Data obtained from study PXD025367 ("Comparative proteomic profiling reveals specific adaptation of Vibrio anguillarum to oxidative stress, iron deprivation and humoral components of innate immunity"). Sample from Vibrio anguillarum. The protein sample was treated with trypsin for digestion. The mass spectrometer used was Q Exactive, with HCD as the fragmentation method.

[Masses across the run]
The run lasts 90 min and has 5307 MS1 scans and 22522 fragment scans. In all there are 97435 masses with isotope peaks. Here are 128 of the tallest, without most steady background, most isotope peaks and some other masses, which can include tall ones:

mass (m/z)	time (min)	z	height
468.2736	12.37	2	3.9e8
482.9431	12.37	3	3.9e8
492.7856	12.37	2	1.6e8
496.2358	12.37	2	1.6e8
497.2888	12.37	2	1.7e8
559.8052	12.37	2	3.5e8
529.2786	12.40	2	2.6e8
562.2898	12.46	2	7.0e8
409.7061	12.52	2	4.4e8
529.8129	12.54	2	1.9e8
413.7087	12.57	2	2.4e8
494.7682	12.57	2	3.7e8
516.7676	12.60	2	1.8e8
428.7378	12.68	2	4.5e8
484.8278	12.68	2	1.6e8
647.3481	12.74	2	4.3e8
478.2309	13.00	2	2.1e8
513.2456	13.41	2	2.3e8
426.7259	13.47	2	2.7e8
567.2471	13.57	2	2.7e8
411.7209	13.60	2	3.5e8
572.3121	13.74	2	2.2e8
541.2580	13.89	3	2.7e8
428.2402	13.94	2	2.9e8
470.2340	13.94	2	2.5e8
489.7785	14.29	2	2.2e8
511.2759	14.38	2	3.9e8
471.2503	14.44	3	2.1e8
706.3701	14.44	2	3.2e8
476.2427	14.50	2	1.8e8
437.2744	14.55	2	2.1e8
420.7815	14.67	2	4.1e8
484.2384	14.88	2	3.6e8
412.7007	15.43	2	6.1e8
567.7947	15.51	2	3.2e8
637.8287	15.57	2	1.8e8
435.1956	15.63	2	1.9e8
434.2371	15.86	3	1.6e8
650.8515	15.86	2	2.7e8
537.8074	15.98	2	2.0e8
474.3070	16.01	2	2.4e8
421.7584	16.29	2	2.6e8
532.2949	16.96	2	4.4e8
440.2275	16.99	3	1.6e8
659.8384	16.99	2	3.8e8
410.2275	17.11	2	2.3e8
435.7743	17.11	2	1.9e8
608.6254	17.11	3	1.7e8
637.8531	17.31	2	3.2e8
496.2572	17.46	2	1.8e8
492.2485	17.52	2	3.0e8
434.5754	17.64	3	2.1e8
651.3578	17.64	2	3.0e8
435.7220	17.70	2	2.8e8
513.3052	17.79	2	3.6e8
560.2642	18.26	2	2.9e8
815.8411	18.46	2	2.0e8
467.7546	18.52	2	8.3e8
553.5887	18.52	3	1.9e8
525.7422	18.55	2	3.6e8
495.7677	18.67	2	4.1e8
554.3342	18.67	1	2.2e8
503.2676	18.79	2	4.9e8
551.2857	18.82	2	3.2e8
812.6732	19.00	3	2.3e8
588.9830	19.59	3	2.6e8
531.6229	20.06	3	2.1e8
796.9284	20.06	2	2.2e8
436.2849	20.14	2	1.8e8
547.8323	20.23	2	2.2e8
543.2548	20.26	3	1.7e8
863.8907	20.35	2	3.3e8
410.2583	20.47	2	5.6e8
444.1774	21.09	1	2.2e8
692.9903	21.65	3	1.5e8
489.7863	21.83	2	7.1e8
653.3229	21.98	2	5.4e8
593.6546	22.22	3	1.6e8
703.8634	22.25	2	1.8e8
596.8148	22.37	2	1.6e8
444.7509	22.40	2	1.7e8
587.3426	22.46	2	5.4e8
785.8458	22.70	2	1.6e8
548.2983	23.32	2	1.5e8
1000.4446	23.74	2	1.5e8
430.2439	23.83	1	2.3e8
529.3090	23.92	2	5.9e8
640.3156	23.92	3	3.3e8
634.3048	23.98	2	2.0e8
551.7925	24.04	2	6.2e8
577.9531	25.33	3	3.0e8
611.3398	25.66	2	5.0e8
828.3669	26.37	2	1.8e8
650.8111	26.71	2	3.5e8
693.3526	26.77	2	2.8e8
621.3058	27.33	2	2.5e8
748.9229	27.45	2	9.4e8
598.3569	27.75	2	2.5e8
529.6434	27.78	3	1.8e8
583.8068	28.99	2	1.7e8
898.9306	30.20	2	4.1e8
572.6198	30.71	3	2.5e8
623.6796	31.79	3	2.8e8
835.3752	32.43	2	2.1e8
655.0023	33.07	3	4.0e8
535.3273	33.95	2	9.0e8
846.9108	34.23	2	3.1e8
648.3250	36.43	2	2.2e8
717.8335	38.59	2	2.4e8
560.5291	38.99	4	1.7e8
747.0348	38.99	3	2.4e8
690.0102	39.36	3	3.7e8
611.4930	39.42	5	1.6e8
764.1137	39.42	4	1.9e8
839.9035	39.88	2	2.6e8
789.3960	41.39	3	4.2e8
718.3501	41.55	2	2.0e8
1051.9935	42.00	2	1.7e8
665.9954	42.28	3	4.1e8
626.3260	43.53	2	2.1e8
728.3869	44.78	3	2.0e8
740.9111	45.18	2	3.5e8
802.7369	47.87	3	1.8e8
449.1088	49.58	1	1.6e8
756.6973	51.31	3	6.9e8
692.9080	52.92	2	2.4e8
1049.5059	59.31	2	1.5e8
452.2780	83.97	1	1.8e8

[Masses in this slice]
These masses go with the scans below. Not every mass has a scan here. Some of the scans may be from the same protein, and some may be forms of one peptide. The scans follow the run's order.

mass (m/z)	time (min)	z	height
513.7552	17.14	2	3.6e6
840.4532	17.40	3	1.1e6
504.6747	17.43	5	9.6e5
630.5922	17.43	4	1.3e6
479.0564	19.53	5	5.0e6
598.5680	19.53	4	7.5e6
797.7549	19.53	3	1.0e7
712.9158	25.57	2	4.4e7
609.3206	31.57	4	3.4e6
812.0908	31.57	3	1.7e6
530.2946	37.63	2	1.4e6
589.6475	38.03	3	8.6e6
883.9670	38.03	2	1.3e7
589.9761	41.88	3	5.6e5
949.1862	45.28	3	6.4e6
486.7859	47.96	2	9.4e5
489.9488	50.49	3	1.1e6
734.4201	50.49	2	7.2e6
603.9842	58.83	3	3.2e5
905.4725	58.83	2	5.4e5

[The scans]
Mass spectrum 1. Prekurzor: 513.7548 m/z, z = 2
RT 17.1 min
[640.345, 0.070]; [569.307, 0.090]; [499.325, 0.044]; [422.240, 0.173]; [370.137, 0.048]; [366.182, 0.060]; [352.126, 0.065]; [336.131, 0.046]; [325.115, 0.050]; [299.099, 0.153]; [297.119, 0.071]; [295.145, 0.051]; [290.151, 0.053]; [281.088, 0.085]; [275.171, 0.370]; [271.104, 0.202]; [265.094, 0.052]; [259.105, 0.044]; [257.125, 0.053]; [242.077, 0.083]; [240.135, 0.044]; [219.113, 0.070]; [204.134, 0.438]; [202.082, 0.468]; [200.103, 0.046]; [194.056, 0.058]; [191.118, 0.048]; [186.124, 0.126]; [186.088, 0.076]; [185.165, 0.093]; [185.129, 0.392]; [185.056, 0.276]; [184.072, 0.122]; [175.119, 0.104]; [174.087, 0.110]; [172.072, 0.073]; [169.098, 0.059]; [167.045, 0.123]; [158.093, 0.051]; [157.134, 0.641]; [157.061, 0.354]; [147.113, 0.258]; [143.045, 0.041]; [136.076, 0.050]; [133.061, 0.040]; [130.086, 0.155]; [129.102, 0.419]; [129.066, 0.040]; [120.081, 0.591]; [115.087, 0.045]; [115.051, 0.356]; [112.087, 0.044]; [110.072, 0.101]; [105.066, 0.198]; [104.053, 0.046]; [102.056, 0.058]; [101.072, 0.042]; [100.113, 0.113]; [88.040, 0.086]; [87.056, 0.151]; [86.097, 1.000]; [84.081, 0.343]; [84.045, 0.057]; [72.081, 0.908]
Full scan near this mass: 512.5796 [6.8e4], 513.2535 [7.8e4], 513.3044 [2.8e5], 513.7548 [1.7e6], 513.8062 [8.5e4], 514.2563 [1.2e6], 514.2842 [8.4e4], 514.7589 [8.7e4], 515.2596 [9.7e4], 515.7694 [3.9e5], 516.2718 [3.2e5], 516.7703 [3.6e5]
Peptide: SNGGAAFFAGK
Probability: 99%
Fragment ions:
Imm-F 120.081
b2 202.082
y2 204.134
y1-H2O 129.102
y3 275.171
Imm-K-NH3 84.081
b2-NH3 185.056
y1 147.113
y4 422.240
y1-NH3 130.086
b4-NH3 299.099
Imm-N 87.056
y2-H2O 186.124
b2-H2O 184.072
a2 174.087
y5 569.307
b3-NH3 242.077
int GGA 186.088
y6 640.345
int AFF 366.182
int GGAA 257.125
int AAF 290.151
b5-NH3 370.137
int GAA 200.103
b3 259.105

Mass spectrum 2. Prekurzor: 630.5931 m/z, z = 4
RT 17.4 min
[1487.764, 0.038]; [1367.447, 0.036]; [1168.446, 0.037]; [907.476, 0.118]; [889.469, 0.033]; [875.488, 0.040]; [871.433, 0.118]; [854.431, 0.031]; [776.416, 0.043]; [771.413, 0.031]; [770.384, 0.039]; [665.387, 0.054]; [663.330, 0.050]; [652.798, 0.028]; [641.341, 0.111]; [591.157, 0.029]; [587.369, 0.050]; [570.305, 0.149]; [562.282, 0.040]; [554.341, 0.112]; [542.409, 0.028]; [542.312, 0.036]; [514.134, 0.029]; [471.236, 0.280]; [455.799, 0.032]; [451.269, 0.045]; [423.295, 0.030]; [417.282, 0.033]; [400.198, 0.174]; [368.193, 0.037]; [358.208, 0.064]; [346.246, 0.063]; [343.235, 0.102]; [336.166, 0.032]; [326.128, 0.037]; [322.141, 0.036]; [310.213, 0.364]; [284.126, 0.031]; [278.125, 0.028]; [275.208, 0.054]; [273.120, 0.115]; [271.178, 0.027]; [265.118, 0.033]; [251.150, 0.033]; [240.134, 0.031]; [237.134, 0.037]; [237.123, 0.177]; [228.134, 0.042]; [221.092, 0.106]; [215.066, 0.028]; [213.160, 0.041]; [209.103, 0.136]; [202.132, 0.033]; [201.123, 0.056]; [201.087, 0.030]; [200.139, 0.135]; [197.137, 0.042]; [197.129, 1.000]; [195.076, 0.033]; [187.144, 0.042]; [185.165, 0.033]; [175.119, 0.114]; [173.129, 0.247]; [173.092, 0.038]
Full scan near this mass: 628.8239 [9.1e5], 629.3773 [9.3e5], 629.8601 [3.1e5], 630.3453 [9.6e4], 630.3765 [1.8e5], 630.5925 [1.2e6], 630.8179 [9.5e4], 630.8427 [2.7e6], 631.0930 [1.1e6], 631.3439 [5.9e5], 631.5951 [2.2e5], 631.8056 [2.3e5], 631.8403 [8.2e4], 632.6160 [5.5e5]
Peptide: YVHAVAETYGVPVILHTDHAAKK
Probability: 99%
Fragment ions:
int PVI 310.213
b4 471.236
b3 400.198
b5 570.305
y8 907.476
b8 871.433
y5 554.341
b6 641.341
y3 346.246
y12++ 665.387
y2 275.208
y16++ 875.488
b7 770.384
a5 542.312
int TYG 322.141
y4 417.282
y8-H2O 889.469
int PVIL 423.295
int AAK 271.178

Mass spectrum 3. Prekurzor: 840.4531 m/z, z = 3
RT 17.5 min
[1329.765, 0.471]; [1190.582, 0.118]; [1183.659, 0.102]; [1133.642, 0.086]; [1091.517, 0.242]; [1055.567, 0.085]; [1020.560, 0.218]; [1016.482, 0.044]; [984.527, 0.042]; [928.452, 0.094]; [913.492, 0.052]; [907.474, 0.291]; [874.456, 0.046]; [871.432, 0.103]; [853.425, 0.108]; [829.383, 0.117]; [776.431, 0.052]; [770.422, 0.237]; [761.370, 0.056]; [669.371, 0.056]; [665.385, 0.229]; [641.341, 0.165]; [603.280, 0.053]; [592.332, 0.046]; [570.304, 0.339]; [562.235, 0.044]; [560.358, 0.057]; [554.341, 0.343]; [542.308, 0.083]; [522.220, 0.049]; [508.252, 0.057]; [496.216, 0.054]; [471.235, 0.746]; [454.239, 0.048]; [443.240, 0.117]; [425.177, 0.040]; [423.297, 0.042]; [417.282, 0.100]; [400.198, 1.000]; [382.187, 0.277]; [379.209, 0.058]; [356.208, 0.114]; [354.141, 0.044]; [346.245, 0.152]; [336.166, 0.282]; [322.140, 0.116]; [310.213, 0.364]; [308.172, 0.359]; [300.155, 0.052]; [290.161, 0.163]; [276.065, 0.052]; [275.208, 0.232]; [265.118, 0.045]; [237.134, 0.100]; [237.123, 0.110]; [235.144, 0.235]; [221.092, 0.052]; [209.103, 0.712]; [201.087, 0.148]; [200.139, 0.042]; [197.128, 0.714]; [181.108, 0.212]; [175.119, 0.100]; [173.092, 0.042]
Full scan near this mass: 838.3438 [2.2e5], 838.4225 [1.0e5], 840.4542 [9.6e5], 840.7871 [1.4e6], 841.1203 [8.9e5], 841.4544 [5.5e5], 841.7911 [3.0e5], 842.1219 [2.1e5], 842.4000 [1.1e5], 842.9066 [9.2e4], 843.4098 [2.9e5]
The same neutral mass as scan 2, at another charge and at about the same time. Recurring here: that scan's b6, b8, y2, y3, y4, y5, y8 and y12++.
Peptide: YVHAVAETYGVPVILHTDHAAKK
Probability: 99%
Fragment ions:
b3 400.198
b4 471.235
int VP 197.128
int HA 209.103
y12 1329.765
int PVI 310.213
int VHA 308.172
y5 554.341
b5 570.304
y8 907.474
b3-H2O 382.187
b10 1091.517
y7 770.422
a2 235.144
y2 275.208
y12++ 665.385
y9 1020.560
int HA-CO 181.108
b6 641.341
y3 346.245
int AE 201.087
b11 1190.582
a4 443.240
int TYG 322.140
int TY-CO 237.123
b8-H2O 853.425
b8 871.432
int VH 237.134
y4 417.282
y10 1133.642
a5 542.308
int HAVA 379.209
int PVILH 560.358
y6 669.371
int VAE 300.155
int YG 221.092
y8++ 454.239
int TY 265.118
b9-H2O 1016.482
int HTD 354.141
int AE-CO 173.092
int PVIL 423.297
int AK 200.139
int TDHA 425.177

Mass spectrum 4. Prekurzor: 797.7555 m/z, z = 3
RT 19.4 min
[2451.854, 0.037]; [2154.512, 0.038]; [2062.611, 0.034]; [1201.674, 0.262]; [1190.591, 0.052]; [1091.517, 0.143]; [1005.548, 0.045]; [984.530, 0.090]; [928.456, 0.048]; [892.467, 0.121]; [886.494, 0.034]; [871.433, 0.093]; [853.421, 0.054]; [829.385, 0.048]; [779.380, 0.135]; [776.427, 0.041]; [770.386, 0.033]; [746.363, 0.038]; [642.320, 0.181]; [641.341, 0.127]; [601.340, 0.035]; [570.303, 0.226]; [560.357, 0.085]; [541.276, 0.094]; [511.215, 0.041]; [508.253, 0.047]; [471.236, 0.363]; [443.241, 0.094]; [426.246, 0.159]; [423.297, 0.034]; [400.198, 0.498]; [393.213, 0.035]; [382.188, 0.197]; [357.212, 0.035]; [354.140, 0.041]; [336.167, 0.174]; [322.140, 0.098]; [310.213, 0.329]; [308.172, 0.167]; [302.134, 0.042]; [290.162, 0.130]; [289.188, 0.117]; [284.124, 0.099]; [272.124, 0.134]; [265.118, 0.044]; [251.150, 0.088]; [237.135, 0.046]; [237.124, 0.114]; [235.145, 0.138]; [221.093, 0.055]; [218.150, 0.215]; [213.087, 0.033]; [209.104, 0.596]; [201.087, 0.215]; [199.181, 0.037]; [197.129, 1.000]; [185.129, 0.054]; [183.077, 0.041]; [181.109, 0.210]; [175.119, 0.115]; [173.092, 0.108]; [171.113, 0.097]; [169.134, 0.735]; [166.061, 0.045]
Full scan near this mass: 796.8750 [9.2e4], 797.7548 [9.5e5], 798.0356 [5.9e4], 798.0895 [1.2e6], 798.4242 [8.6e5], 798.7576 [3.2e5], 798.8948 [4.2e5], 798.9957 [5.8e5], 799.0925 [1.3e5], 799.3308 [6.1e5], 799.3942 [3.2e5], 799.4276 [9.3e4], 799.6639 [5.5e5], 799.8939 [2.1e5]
Compared with scan 3, this peptide measures about 128.09 Da lighter. Shared peaks include scan 3's b3, b4, b5, b6, b8, b10 and b11. Moved by the same mass: that scan's y3 to 218.150 (y2 here), y4 to 289.188 (y3 here), y5 to 426.246 (y4 here), y6 to 541.276 (y5 here), y7 to 642.320 (y6 here).
Peptide: YVHAVAETYGVPVILHTDHAAK
Probability: 99%
Fragment ions:
b3 400.198
b4 471.236
int PVI 310.213
y11 1201.674
b5 570.303
y2 218.150
b3-H2O 382.188
y6 642.320
int VHA 308.172
y4 426.246
b10 1091.517
a2 235.145
y7 779.380
b6 641.341
y8 892.467
y3 289.188
int AET-H2O 284.124
int TYG 322.140
y5 541.276
a4 443.241
b8 871.433
int PVILH 560.357
b8-H2O 853.421
b11 1190.591
y9 1005.548
int AET 302.134
int HTD 354.140
y11++ 601.340
int PVIL 423.297
b7 770.386

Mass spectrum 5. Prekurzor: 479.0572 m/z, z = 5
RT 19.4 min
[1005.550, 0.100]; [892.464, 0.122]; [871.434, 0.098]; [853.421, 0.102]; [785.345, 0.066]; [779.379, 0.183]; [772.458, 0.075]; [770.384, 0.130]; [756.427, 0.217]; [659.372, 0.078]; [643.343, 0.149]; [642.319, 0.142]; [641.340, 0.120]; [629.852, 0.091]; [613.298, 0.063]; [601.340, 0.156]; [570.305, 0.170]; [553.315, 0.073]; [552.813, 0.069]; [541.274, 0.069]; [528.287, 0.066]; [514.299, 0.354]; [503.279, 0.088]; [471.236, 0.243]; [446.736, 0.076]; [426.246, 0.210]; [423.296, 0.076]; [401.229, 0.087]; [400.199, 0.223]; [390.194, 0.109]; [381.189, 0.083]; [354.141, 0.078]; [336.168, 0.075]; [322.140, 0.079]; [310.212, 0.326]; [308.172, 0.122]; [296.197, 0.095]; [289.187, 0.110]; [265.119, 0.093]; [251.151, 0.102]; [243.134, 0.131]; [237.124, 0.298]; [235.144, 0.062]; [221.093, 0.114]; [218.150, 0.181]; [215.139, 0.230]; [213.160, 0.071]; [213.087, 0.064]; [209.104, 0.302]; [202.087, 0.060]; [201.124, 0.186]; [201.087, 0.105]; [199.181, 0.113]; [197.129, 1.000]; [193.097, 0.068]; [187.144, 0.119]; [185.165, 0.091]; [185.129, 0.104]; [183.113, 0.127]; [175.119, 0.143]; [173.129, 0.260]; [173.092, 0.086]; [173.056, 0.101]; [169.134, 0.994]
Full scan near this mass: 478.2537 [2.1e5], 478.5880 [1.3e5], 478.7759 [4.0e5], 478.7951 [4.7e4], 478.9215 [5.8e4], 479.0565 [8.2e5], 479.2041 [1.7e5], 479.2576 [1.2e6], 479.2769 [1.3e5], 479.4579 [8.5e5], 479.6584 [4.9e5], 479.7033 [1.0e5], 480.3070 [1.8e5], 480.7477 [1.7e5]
Same neutral mass as scan 4, in a different charge state and at about the same time. Recurring here: that scan's y3, y4, y5, y6, y7, y8, y9 and y11++.
Peptide: YVHAVAETYGVPVILHTDHAAK
Probability: 99%
Fragment ions:
int PVI 310.212
b4 471.236
b3 400.199
y4 426.246
y2-NH3 201.124
y7 779.379
y2 218.150
b5 570.305
y11++ 601.340
y6 642.319
b7 770.384
int VHA 308.172
y8 892.464
b6 641.340
y3 289.187
y7++ 390.194
b8-H2O 853.421
y9 1005.550
b8 871.434
int VPV 296.197
y9++ 503.279
y11+++ 401.229
y7-H2O++ 381.189
int TYG 322.140
int HTD 354.141
int PVIL 423.296
y8++ 446.736
y10++ 13C 553.315
y5 541.274
y10++ 552.813
a2 235.144

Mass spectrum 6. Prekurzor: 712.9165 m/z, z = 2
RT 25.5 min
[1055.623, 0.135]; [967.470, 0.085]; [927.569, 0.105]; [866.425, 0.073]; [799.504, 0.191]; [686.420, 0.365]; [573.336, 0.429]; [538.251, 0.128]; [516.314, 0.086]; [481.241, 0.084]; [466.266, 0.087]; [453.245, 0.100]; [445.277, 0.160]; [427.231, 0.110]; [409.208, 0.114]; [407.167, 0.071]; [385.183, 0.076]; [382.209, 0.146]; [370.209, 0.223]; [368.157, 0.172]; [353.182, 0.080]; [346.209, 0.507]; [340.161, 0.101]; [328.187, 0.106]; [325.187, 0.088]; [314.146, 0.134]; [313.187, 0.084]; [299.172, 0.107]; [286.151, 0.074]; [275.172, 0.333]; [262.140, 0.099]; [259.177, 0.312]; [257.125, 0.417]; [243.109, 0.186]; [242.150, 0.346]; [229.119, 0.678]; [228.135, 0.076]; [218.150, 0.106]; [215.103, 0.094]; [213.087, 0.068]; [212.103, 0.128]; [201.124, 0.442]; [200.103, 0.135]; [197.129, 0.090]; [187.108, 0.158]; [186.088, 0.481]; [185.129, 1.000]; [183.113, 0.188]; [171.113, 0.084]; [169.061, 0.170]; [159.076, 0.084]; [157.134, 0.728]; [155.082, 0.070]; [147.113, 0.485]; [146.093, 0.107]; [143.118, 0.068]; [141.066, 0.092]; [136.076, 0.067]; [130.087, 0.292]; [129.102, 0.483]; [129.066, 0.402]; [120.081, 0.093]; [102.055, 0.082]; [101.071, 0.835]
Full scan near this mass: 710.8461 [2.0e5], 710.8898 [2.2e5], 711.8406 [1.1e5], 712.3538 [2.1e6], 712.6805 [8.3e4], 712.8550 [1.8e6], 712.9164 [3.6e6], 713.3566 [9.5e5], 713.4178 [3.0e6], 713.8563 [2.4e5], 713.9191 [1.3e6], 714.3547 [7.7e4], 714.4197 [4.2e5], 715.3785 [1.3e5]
Peptide: LAGQGAQILGAVAGAK
Probability: 99%
Fragment ions:
b2 185.129
Imm-Q 101.071
a2 157.134
y4 346.209
y1 147.113
y1-H2O 129.102
int GQ 186.088
y2-NH3 201.124
y7 573.336
int AGQ 257.125
int AG 129.066
y8 686.420
b3 242.150
y3 275.172
y1-NH3 130.087
b4 370.209
y9 799.504
int GQG 243.109
y5 445.277
y12 1055.623
int AQ 200.103
int AGQG 314.146
b5 427.231
int GAVA 299.172
y2 218.150
y10 927.569
y6 516.314
int AQI 313.187
int LG 171.113
b6-NH3 481.241
b4-NH3 353.182
int GAV 228.135
int QGAQ 385.183
int LG-CO 143.118
Probable second peptide in the scan: LDVETGATVEFDK, 2+, precursor 712.35. Ions: b2 229.119, y2 262.140, b3 328.187, y3 409.208, y4 538.251, y8 866.425, y9 967.470

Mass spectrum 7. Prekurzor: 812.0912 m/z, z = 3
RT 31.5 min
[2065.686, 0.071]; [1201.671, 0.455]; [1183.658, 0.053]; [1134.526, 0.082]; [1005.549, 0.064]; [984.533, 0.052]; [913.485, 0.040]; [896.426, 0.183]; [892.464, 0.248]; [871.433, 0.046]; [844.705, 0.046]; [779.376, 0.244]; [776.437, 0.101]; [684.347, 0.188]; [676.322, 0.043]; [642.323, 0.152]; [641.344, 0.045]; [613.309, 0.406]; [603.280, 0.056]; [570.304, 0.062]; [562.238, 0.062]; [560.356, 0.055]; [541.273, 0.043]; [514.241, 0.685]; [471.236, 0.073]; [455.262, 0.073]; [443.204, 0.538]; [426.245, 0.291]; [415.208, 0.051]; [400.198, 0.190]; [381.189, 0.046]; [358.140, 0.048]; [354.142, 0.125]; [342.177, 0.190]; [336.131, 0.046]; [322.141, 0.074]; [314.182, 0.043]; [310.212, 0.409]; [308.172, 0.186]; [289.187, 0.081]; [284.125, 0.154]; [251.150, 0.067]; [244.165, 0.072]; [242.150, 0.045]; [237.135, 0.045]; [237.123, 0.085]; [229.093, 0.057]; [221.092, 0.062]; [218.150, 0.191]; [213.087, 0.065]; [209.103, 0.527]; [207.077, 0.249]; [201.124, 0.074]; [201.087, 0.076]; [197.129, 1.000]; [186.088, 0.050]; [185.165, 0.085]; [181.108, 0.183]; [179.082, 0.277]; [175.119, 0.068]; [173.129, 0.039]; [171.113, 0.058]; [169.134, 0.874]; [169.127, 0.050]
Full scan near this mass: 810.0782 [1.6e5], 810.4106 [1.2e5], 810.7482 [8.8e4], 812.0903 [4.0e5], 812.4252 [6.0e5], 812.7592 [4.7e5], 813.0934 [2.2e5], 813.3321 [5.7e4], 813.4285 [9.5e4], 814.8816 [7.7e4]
Compared with scan 5, the neutral mass is about 43.00 Da heavier. Recurring here: scan 5's y2, y3, y4, y5, y6, y7, y8 and y9. Shifted by that mass: that scan's b3 to 443.204, b4 to 514.241, b5 to 613.309, b6 to 684.347.
Peptide: [+43.0058]-YVHAVAETYGVPVILHTDHAAK
Probability: 90%
Fragment ions:
int VP 197.129
int VP-CO 169.134
b4 514.241
b3 443.204
int HA 209.103
y11 1201.671
int PVI 310.212
b5 613.309
y4 426.245
a1 179.082
b1 207.077
y8 892.464
y7 779.376
y2 218.150
b6 684.347
int VHA 308.172
b8-H2O 896.426
int HA-CO 181.108
y6 642.323
int HTD 354.142
b10 1134.526
y3 289.187
int AE 201.087
y2-NH3 201.124
int TYG 322.141
int LH 251.150
y9 1005.549
int YG 221.092
int AV 171.113
int PVILH 560.356
y11-H2O 1183.658
a3 415.208
y7-H2O++ 381.189
int HTD-H2O 336.131
int AVA 242.150
int VH 237.135
y5 541.273

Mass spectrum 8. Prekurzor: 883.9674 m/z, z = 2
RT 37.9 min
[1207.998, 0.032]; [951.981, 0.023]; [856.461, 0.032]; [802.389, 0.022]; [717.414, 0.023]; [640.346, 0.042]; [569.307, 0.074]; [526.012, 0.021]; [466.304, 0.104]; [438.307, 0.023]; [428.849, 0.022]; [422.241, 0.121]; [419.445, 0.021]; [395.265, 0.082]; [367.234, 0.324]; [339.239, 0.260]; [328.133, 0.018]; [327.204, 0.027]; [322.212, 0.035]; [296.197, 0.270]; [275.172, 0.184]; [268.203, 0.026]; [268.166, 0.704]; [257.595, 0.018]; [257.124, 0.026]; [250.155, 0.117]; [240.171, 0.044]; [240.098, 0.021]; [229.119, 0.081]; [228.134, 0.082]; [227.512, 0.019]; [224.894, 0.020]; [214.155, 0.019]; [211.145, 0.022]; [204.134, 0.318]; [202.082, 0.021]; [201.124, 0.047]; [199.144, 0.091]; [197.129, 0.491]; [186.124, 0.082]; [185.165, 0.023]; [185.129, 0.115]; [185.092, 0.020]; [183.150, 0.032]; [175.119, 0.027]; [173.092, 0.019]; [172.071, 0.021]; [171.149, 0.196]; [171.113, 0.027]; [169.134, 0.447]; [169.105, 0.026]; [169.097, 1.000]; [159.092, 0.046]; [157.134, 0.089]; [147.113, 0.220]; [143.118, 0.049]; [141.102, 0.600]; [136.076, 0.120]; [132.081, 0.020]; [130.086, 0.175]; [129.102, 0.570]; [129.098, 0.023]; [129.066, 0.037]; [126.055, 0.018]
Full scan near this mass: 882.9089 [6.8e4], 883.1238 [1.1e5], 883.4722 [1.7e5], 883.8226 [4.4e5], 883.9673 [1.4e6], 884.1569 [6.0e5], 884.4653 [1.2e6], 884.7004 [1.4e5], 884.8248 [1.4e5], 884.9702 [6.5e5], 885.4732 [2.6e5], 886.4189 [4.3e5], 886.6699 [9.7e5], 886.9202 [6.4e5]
Relative to scan 1, the neutral mass is about 740.43 Da heavier. Shared peaks include scan 1's y1, y2, y3, y4, y5 and y6.
Peptide: APVVVQFSNGGAAFFAGK
Probability: 99%
Fragment ions:
b2 169.097
b3 268.166
a2 141.102
y1-H2O 129.102
int PV 197.129
int PV-CO 169.134
b4 367.234
y2 204.134
int PVV 296.197
a4 339.239
y1 147.113
int VV-CO 171.149
y3 275.172
y1-NH3 130.086
y4 422.241
b3-H2O 250.155
b5 466.304
int VV 199.144
int VQ 228.134
int PVVV 395.265
y2-H2O 186.124
y5 569.307
a3 240.171
y6 640.346
int GA 129.066
int VVQ 327.204
int GGAA 257.124
a5 438.307
int SN 202.082
int NG 172.071

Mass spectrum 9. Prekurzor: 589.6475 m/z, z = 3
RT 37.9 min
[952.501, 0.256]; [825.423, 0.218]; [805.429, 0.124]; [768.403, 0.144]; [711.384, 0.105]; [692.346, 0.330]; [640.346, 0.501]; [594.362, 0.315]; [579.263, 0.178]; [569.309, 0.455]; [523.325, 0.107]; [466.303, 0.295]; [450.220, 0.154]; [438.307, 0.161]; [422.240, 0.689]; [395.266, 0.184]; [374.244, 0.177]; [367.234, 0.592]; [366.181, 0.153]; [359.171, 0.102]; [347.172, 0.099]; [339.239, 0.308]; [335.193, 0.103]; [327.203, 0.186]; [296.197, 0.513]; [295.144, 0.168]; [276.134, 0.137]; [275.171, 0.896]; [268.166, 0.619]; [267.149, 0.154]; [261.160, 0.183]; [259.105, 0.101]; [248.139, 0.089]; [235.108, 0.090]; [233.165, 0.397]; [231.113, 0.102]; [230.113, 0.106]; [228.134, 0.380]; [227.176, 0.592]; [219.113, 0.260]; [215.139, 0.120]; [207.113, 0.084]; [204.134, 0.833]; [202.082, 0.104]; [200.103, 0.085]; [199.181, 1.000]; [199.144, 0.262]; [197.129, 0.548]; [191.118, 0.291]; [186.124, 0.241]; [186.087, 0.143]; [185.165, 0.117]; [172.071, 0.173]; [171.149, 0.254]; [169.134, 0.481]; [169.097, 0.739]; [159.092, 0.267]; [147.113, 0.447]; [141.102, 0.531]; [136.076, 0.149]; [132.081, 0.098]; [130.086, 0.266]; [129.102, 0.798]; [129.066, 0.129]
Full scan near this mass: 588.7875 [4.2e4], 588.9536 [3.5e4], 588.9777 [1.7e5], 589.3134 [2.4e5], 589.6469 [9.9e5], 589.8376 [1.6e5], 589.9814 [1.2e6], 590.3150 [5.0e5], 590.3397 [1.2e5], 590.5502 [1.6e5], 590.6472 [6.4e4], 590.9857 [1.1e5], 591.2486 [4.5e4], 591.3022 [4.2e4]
Same neutral mass as scan 8, at another charge and at about the same time. The peaks in common include that scan's b4, b5, y1, y2, y3, y4, y5 and y6.
Peptide: APVVVQFSNGGAAFFAGK
Probability: 99%
Fragment ions:
y3 275.171
y2 204.134
y1-H2O 129.102
b2 169.097
y4 422.240
b3 268.166
b4 367.234
int PV 197.129
a2 141.102
int PVV 296.197
y6 640.346
int PV-CO 169.134
y5 569.309
y1 147.113
int VQ 228.134
b6 594.362
a4 339.239
b5 466.303
int AF-CO 191.118
y1-NH3 130.086
int VV 199.144
int AF 219.113
int VV-CO 171.149
y2-H2O 186.124
y9 825.423
int VVQ 327.203
int PVVV 395.266
int NG 172.071
int FF 295.144
a5 438.307
int FF-CO 267.149
int AFF 366.181
y8 768.403
int GGA 186.087
int QF 276.134
int GA 129.066
int PVVVQ 523.325
y7 711.384
int SN 202.082
int SNG 259.105
int GAAF 347.172
int FS 235.108
int QF-CO 248.139
int GAA 200.103
int FS-CO 207.113

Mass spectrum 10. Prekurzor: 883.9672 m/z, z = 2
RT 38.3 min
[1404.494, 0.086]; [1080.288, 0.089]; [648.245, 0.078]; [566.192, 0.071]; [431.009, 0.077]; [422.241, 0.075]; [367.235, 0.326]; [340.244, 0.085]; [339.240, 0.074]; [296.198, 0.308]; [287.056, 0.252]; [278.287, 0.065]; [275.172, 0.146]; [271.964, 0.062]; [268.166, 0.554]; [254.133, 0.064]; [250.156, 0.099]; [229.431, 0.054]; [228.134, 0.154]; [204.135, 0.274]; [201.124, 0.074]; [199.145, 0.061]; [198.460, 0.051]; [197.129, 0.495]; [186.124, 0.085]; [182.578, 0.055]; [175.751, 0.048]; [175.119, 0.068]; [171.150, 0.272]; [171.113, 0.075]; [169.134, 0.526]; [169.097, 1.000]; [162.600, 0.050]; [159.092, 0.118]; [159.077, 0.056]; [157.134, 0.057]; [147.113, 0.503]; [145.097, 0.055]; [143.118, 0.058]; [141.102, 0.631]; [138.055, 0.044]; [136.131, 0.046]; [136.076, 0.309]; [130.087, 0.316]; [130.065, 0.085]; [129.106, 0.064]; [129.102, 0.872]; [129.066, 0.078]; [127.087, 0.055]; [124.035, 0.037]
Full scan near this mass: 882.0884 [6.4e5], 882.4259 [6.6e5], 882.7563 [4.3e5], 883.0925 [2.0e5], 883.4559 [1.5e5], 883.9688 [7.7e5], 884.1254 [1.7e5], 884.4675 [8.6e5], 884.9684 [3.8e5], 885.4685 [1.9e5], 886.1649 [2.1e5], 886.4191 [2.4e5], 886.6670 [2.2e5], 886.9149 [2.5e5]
Same precursor as scan 8 and at about the same time. Shared peaks include that scan's b2, b3, b4, y1, y2, y3 and y4.
Peptide: APVVVQFSNGGAAFFAGK
Probability: 90%
Fragment ions:
b2 169.097
y1-H2O 129.102
a2 141.102
b3 268.166
int PV-CO 169.134
y1 147.113
int PV 197.129
b4 367.235
y1-NH3 130.087
int PVV 296.198
y2 204.135
int VV-CO 171.150
int VQ 228.134
y3 275.172
b3-H2O 250.156
y2-H2O 186.124
int GA 129.066
y4 422.241
a4 339.240
int VV 199.145

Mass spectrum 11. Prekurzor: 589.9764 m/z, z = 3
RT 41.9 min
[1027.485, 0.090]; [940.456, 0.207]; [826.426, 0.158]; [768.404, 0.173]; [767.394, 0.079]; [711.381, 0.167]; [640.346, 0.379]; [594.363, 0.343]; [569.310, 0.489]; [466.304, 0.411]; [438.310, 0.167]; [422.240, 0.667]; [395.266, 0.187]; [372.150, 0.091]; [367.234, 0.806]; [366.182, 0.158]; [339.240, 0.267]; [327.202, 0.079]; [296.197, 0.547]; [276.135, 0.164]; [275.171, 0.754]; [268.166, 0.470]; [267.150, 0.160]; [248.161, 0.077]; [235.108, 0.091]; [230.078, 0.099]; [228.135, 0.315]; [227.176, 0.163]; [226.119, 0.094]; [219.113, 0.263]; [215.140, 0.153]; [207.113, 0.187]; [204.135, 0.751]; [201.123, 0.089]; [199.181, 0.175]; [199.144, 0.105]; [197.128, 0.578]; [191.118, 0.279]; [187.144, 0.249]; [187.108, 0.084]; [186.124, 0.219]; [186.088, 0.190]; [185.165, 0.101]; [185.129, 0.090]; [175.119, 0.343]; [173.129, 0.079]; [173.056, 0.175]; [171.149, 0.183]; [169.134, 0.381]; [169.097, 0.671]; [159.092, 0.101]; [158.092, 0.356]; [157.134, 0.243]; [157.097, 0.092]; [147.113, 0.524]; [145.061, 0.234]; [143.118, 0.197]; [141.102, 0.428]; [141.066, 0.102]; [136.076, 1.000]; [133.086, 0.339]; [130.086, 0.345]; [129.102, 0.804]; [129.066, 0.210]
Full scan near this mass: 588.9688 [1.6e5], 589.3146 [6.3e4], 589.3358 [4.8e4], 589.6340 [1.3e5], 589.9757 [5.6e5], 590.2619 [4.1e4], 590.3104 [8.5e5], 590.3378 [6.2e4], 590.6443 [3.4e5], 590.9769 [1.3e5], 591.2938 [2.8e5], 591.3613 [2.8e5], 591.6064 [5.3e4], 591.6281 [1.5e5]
Relative to scan 9, the neutral mass is about 0.99 Da heavier. The peaks in common include that scan's y1, y2, y3, y4, y5, y6, y7 and y8.
Peptide: APVVVQFSN[+0.9840]GGAAFFAGK
Probability: 90%
Fragment ions:
b4 367.234
y1-H2O 129.102
y3 275.171
y2 204.135
b2 169.097
y4 422.240
int PV 197.128
int PVV 296.197
y1 147.113
y5 569.310
b3 268.166
a2 141.102
b5 466.304
int PV-CO 169.134
y6 640.346
y1-NH3 130.086
b6 594.363
int VQ 228.135
int AF-CO 191.118
a4 339.240
int AF 219.113
int N[+0.9840]G-CO 145.061
y2-H2O 186.124
int GA 129.066
y10 940.456
int GGA 186.088
int PVVV 395.266
int FS-CO 207.113
int VV-CO 171.149
int N[+0.9840]G 173.056
y8 768.404
a5 438.310
y7 711.381
int QF 276.135
int AFF 366.182
int VV 199.144
int N[+0.9840]GG 230.078
int FS 235.108
y11 1027.485
y2-NH3 187.108
int VVQ 327.202

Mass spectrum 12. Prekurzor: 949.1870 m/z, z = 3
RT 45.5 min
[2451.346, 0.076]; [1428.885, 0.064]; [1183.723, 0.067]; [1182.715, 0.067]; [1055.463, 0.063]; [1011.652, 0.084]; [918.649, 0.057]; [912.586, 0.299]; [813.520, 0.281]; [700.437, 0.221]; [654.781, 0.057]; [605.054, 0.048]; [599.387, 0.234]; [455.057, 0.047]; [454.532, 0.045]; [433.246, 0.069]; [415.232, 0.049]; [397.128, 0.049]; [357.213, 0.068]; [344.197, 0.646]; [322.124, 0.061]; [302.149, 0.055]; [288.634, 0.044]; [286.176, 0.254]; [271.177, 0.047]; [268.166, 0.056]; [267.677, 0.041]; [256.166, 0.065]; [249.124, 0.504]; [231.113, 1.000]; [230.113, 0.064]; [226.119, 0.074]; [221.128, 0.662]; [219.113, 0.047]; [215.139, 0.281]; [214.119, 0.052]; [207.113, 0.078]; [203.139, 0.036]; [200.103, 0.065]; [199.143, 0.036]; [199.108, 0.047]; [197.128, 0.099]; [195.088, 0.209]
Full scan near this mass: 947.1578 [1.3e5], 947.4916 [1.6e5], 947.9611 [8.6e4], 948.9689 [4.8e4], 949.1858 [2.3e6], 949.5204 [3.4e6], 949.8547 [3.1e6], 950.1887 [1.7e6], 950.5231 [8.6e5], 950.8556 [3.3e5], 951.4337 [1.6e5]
Peptide: FTIAASFGNVHGVYQAGNVVLTPTILR
Probability: 90%
Fragment ions:
b2-H2O 231.113
a2 221.128
b3-H2O 344.197
b2 249.124
y8 912.586
int TI 215.139
y7 813.520
int TIA 286.176
y5 599.387
y6 700.437
int HG 195.088
int TI-H2O 197.128
y9 1011.652
b4 433.246
int TIAA 357.213
y11 13C 1183.723
y11 1182.715
int IAA 256.166
int QA 200.103
int AAS 230.113
int TIA-H2O 268.166
int NV 214.119
b4-H2O 415.232
int TP 199.108
y2-NH3 271.177
int VV 199.143

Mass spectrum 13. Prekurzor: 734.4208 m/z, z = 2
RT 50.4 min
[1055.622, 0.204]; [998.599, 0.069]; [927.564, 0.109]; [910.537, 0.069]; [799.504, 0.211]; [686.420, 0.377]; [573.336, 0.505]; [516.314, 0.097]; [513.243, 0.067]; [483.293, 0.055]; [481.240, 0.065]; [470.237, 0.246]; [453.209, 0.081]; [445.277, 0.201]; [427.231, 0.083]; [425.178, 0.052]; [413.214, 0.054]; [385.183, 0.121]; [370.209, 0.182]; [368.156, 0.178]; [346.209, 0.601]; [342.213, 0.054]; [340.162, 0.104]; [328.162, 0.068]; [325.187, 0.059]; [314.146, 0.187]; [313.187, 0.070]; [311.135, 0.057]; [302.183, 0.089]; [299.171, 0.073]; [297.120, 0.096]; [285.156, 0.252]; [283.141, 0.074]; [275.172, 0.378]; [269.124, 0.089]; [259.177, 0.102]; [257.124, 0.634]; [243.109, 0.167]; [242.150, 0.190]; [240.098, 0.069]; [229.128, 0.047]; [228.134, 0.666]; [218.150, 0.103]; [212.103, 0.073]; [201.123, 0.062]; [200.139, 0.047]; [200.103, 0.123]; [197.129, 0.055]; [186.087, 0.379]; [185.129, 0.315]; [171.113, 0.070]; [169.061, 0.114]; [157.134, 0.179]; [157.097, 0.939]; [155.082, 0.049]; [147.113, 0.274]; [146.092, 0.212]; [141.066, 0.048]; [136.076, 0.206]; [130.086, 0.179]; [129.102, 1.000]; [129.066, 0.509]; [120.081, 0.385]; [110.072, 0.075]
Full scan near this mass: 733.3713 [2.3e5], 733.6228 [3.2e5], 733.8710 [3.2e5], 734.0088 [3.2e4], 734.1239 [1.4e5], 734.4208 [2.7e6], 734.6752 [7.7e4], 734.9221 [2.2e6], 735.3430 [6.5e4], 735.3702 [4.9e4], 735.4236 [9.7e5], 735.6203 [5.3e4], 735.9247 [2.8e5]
Compared with scan 6, the neutral mass is about 43.01 Da heavier. Recurring here: that scan's y4, y5, y6, y7, y8, y9, y10 and y12. Moved by the same mass: scan 6's b2 to 228.134, b3 to 285.156, b4 to 413.214, b5 to 470.237.
Peptide: [+43.0058]-LAGQGAQILGAVAGAK
Probability: 90%
Fragment ions:
a1 129.102
b1 157.097
b2 228.134
int AGQ 257.124
y4 346.209
int AG 129.066
y7 573.336
int GQ 186.087
y3 275.172
y8 686.420
y1 147.113
b3 285.156
b5 470.237
y9 799.504
y12 1055.622
y5 445.277
int QI 242.150
int AGQG 314.146
int GAQI 370.209
y1-NH3 130.086
int GQG 243.109
int AQ 200.103
int QGAQ 385.183
y10 927.564
y2 218.150
y6 516.314
b5-NH3 453.209
int GAVA 299.171
int AQI 313.187
int LG 171.113
y11 998.599
y10-NH3 910.537
y2-NH3 201.123
b4 413.214
a2 200.139

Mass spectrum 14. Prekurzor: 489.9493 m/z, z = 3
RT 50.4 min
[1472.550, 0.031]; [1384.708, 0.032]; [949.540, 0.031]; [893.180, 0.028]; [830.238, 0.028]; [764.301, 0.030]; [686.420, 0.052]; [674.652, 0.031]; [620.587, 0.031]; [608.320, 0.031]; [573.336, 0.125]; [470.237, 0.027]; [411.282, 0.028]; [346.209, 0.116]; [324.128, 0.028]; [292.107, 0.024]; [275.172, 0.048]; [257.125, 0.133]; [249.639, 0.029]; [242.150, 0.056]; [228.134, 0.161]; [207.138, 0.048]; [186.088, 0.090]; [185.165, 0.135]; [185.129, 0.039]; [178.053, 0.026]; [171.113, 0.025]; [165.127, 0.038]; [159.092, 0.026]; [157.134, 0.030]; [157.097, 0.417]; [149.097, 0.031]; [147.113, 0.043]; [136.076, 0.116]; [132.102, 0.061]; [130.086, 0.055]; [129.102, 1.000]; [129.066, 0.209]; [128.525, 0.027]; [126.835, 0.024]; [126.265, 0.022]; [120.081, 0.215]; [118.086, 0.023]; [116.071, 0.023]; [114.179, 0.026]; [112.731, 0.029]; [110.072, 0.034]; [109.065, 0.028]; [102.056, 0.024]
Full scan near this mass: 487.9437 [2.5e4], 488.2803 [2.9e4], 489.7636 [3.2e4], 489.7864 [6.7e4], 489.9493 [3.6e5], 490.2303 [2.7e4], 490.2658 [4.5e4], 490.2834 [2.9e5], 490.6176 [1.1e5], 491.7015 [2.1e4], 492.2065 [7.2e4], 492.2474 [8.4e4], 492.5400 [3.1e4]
The same neutral mass as scan 13, at another charge and at about the same time. The peaks in common include scan 13's b1, b2, b5, y1, y3, y4, y7 and y8.
Peptide: [+43.0058]-LAGQGAQILGAVAGAK
Probability: 85%
Fragment ions:
a1 129.102
b1 157.097
int AG 129.066
b2 228.134
int AGQ 257.125
y7 573.336
y4 346.209
int GQ 186.088
int QI 242.150
y1-NH3 130.086
y8 686.420
y3 275.172
y1 147.113
b5 470.237
int LG 171.113

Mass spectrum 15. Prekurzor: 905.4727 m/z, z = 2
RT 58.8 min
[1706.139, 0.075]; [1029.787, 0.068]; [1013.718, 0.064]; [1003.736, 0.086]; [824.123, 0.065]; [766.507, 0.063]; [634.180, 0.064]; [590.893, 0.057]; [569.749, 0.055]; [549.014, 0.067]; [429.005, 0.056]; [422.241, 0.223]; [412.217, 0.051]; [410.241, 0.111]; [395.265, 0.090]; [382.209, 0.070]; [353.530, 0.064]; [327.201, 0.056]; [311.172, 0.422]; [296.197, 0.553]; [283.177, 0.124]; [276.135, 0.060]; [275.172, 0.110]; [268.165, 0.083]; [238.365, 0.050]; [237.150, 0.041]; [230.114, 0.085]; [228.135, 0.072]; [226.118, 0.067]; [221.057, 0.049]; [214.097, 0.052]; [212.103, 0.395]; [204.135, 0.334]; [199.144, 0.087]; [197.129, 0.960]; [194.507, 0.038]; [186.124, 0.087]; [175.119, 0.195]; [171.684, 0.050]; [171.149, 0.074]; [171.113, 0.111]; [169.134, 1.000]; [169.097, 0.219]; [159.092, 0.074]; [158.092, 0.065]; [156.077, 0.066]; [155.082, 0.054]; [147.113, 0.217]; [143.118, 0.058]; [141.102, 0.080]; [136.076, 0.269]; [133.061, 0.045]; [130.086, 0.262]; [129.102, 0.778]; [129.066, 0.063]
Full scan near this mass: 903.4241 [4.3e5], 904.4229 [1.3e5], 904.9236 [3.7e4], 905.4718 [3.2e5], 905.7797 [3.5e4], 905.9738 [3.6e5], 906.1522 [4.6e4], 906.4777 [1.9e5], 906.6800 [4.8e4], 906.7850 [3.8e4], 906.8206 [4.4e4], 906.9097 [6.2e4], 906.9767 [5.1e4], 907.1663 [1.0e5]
Peptide: [+43.0058]-APVVVQFSNGGAAFFAGK
Probability: 35%
Fragment ions:
y1-H2O 129.102
int PVV 296.197
b3 311.172
b2 212.103
y2 204.135
y1-NH3 130.086
y4 422.241
y1 147.113
a3 283.177
b4 410.241
y3 275.172
int PVVV 395.265
y2-H2O 186.124
int FAG 276.135
int VVQ 327.201

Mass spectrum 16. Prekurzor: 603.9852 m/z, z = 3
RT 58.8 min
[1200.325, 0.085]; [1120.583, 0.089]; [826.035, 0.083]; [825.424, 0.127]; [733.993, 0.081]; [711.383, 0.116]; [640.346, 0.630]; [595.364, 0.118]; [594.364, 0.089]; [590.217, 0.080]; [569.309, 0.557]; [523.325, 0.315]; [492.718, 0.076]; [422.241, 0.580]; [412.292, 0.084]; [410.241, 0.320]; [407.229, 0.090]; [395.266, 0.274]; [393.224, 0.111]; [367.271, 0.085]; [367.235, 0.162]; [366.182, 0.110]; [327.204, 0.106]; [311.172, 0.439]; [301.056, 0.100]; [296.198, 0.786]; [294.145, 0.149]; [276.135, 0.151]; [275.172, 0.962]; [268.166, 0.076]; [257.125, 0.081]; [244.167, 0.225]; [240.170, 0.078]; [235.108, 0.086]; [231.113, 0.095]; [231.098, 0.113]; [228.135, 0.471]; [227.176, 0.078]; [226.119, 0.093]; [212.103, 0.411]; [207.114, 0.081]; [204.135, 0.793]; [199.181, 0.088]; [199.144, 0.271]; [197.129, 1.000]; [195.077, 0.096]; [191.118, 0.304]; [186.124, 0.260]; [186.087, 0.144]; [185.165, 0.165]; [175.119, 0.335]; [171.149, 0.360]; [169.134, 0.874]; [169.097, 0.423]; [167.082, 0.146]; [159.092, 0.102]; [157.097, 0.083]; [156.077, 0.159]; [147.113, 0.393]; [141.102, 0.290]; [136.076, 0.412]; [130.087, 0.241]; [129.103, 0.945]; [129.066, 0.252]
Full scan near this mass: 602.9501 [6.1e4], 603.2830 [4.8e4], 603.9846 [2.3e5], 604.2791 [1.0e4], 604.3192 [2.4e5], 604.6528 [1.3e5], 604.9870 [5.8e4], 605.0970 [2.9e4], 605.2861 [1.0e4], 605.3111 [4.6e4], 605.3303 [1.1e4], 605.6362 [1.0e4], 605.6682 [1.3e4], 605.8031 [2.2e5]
Against scan 9, this peptide measures about 43.01 Da heavier. The peaks in common include scan 9's y1, y2, y3, y4, y5, y6, y7 and y9. Moved by the same mass: that scan's b2 to 212.103, b3 to 311.172, b4 to 410.241.
Peptide: [+43.0058]-APVVVQFSNGGAAFFAGK
Probability: 80%
Fragment ions:
y3 275.172
y1-H2O 129.103
y2 204.135
int PVV 296.198
y6 640.346
y4 422.241
y5 569.309
b3 311.172
b2 212.103
y1 147.113
b4 410.241
int PVVVQ 523.325
int PVVV 395.266
y2-H2O 186.124
y1-NH3 130.087
int FAG 276.135
int GGA 186.087
y9 825.424
y7 711.383
int AFF 366.182
int VVQ 327.204
int GGAA 257.125

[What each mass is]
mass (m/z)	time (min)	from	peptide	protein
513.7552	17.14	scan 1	SNGGAAFFAGK	fbaA
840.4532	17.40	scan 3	YVHAVAETYGVPVILHTDHAAKK	fbaA
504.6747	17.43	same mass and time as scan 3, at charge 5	YVHAVAETYGVPVILHTDHAAKK	fbaA
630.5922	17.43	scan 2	YVHAVAETYGVPVILHTDHAAKK	fbaA
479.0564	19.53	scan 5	YVHAVAETYGVPVILHTDHAAK	fbaA
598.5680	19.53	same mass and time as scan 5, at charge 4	YVHAVAETYGVPVILHTDHAAK	fbaA
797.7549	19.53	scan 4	YVHAVAETYGVPVILHTDHAAK	fbaA
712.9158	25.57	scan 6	LAGQGAQILGAVAGAK	fbaA
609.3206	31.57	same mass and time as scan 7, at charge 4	[+43.0058]-YVHAVAETYGVPVILHTDHAAK	fbaA
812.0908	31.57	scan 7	[+43.0058]-YVHAVAETYGVPVILHTDHAAK	fbaA
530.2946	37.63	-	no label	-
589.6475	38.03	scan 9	APVVVQFSNGGAAFFAGK	fbaA
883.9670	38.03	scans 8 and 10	APVVVQFSNGGAAFFAGK	fbaA
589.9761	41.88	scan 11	APVVVQFSN[+0.9840]GGAAFFAGK	fbaA
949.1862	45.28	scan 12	FTIAASFGNVHGVYQAGNVVLTPTILR	fbaA
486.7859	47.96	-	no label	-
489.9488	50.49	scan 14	[+43.0058]-LAGQGAQILGAVAGAK	fbaA
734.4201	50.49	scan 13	[+43.0058]-LAGQGAQILGAVAGAK	fbaA
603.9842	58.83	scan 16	[+43.0058]-APVVVQFSNGGAAFFAGK (uncertain)	fbaA, if the peptide is right
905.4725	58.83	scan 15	[+43.0058]-APVVVQFSNGGAAFFAGK (only a guess)	fbaA, if the peptide is right

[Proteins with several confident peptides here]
- Scans 1, 2, 3, 4, 5, 6, 7, 8, 9, 10, 11, 12, 13 and 14: 6 peptides of Fructose-bisphosphate aldolase (fbaA, A0A191W1B9). These scans cover residues 55-72, 76-114 and 216-242 of its 358 residues. Scans 15 and 16 may belong here too.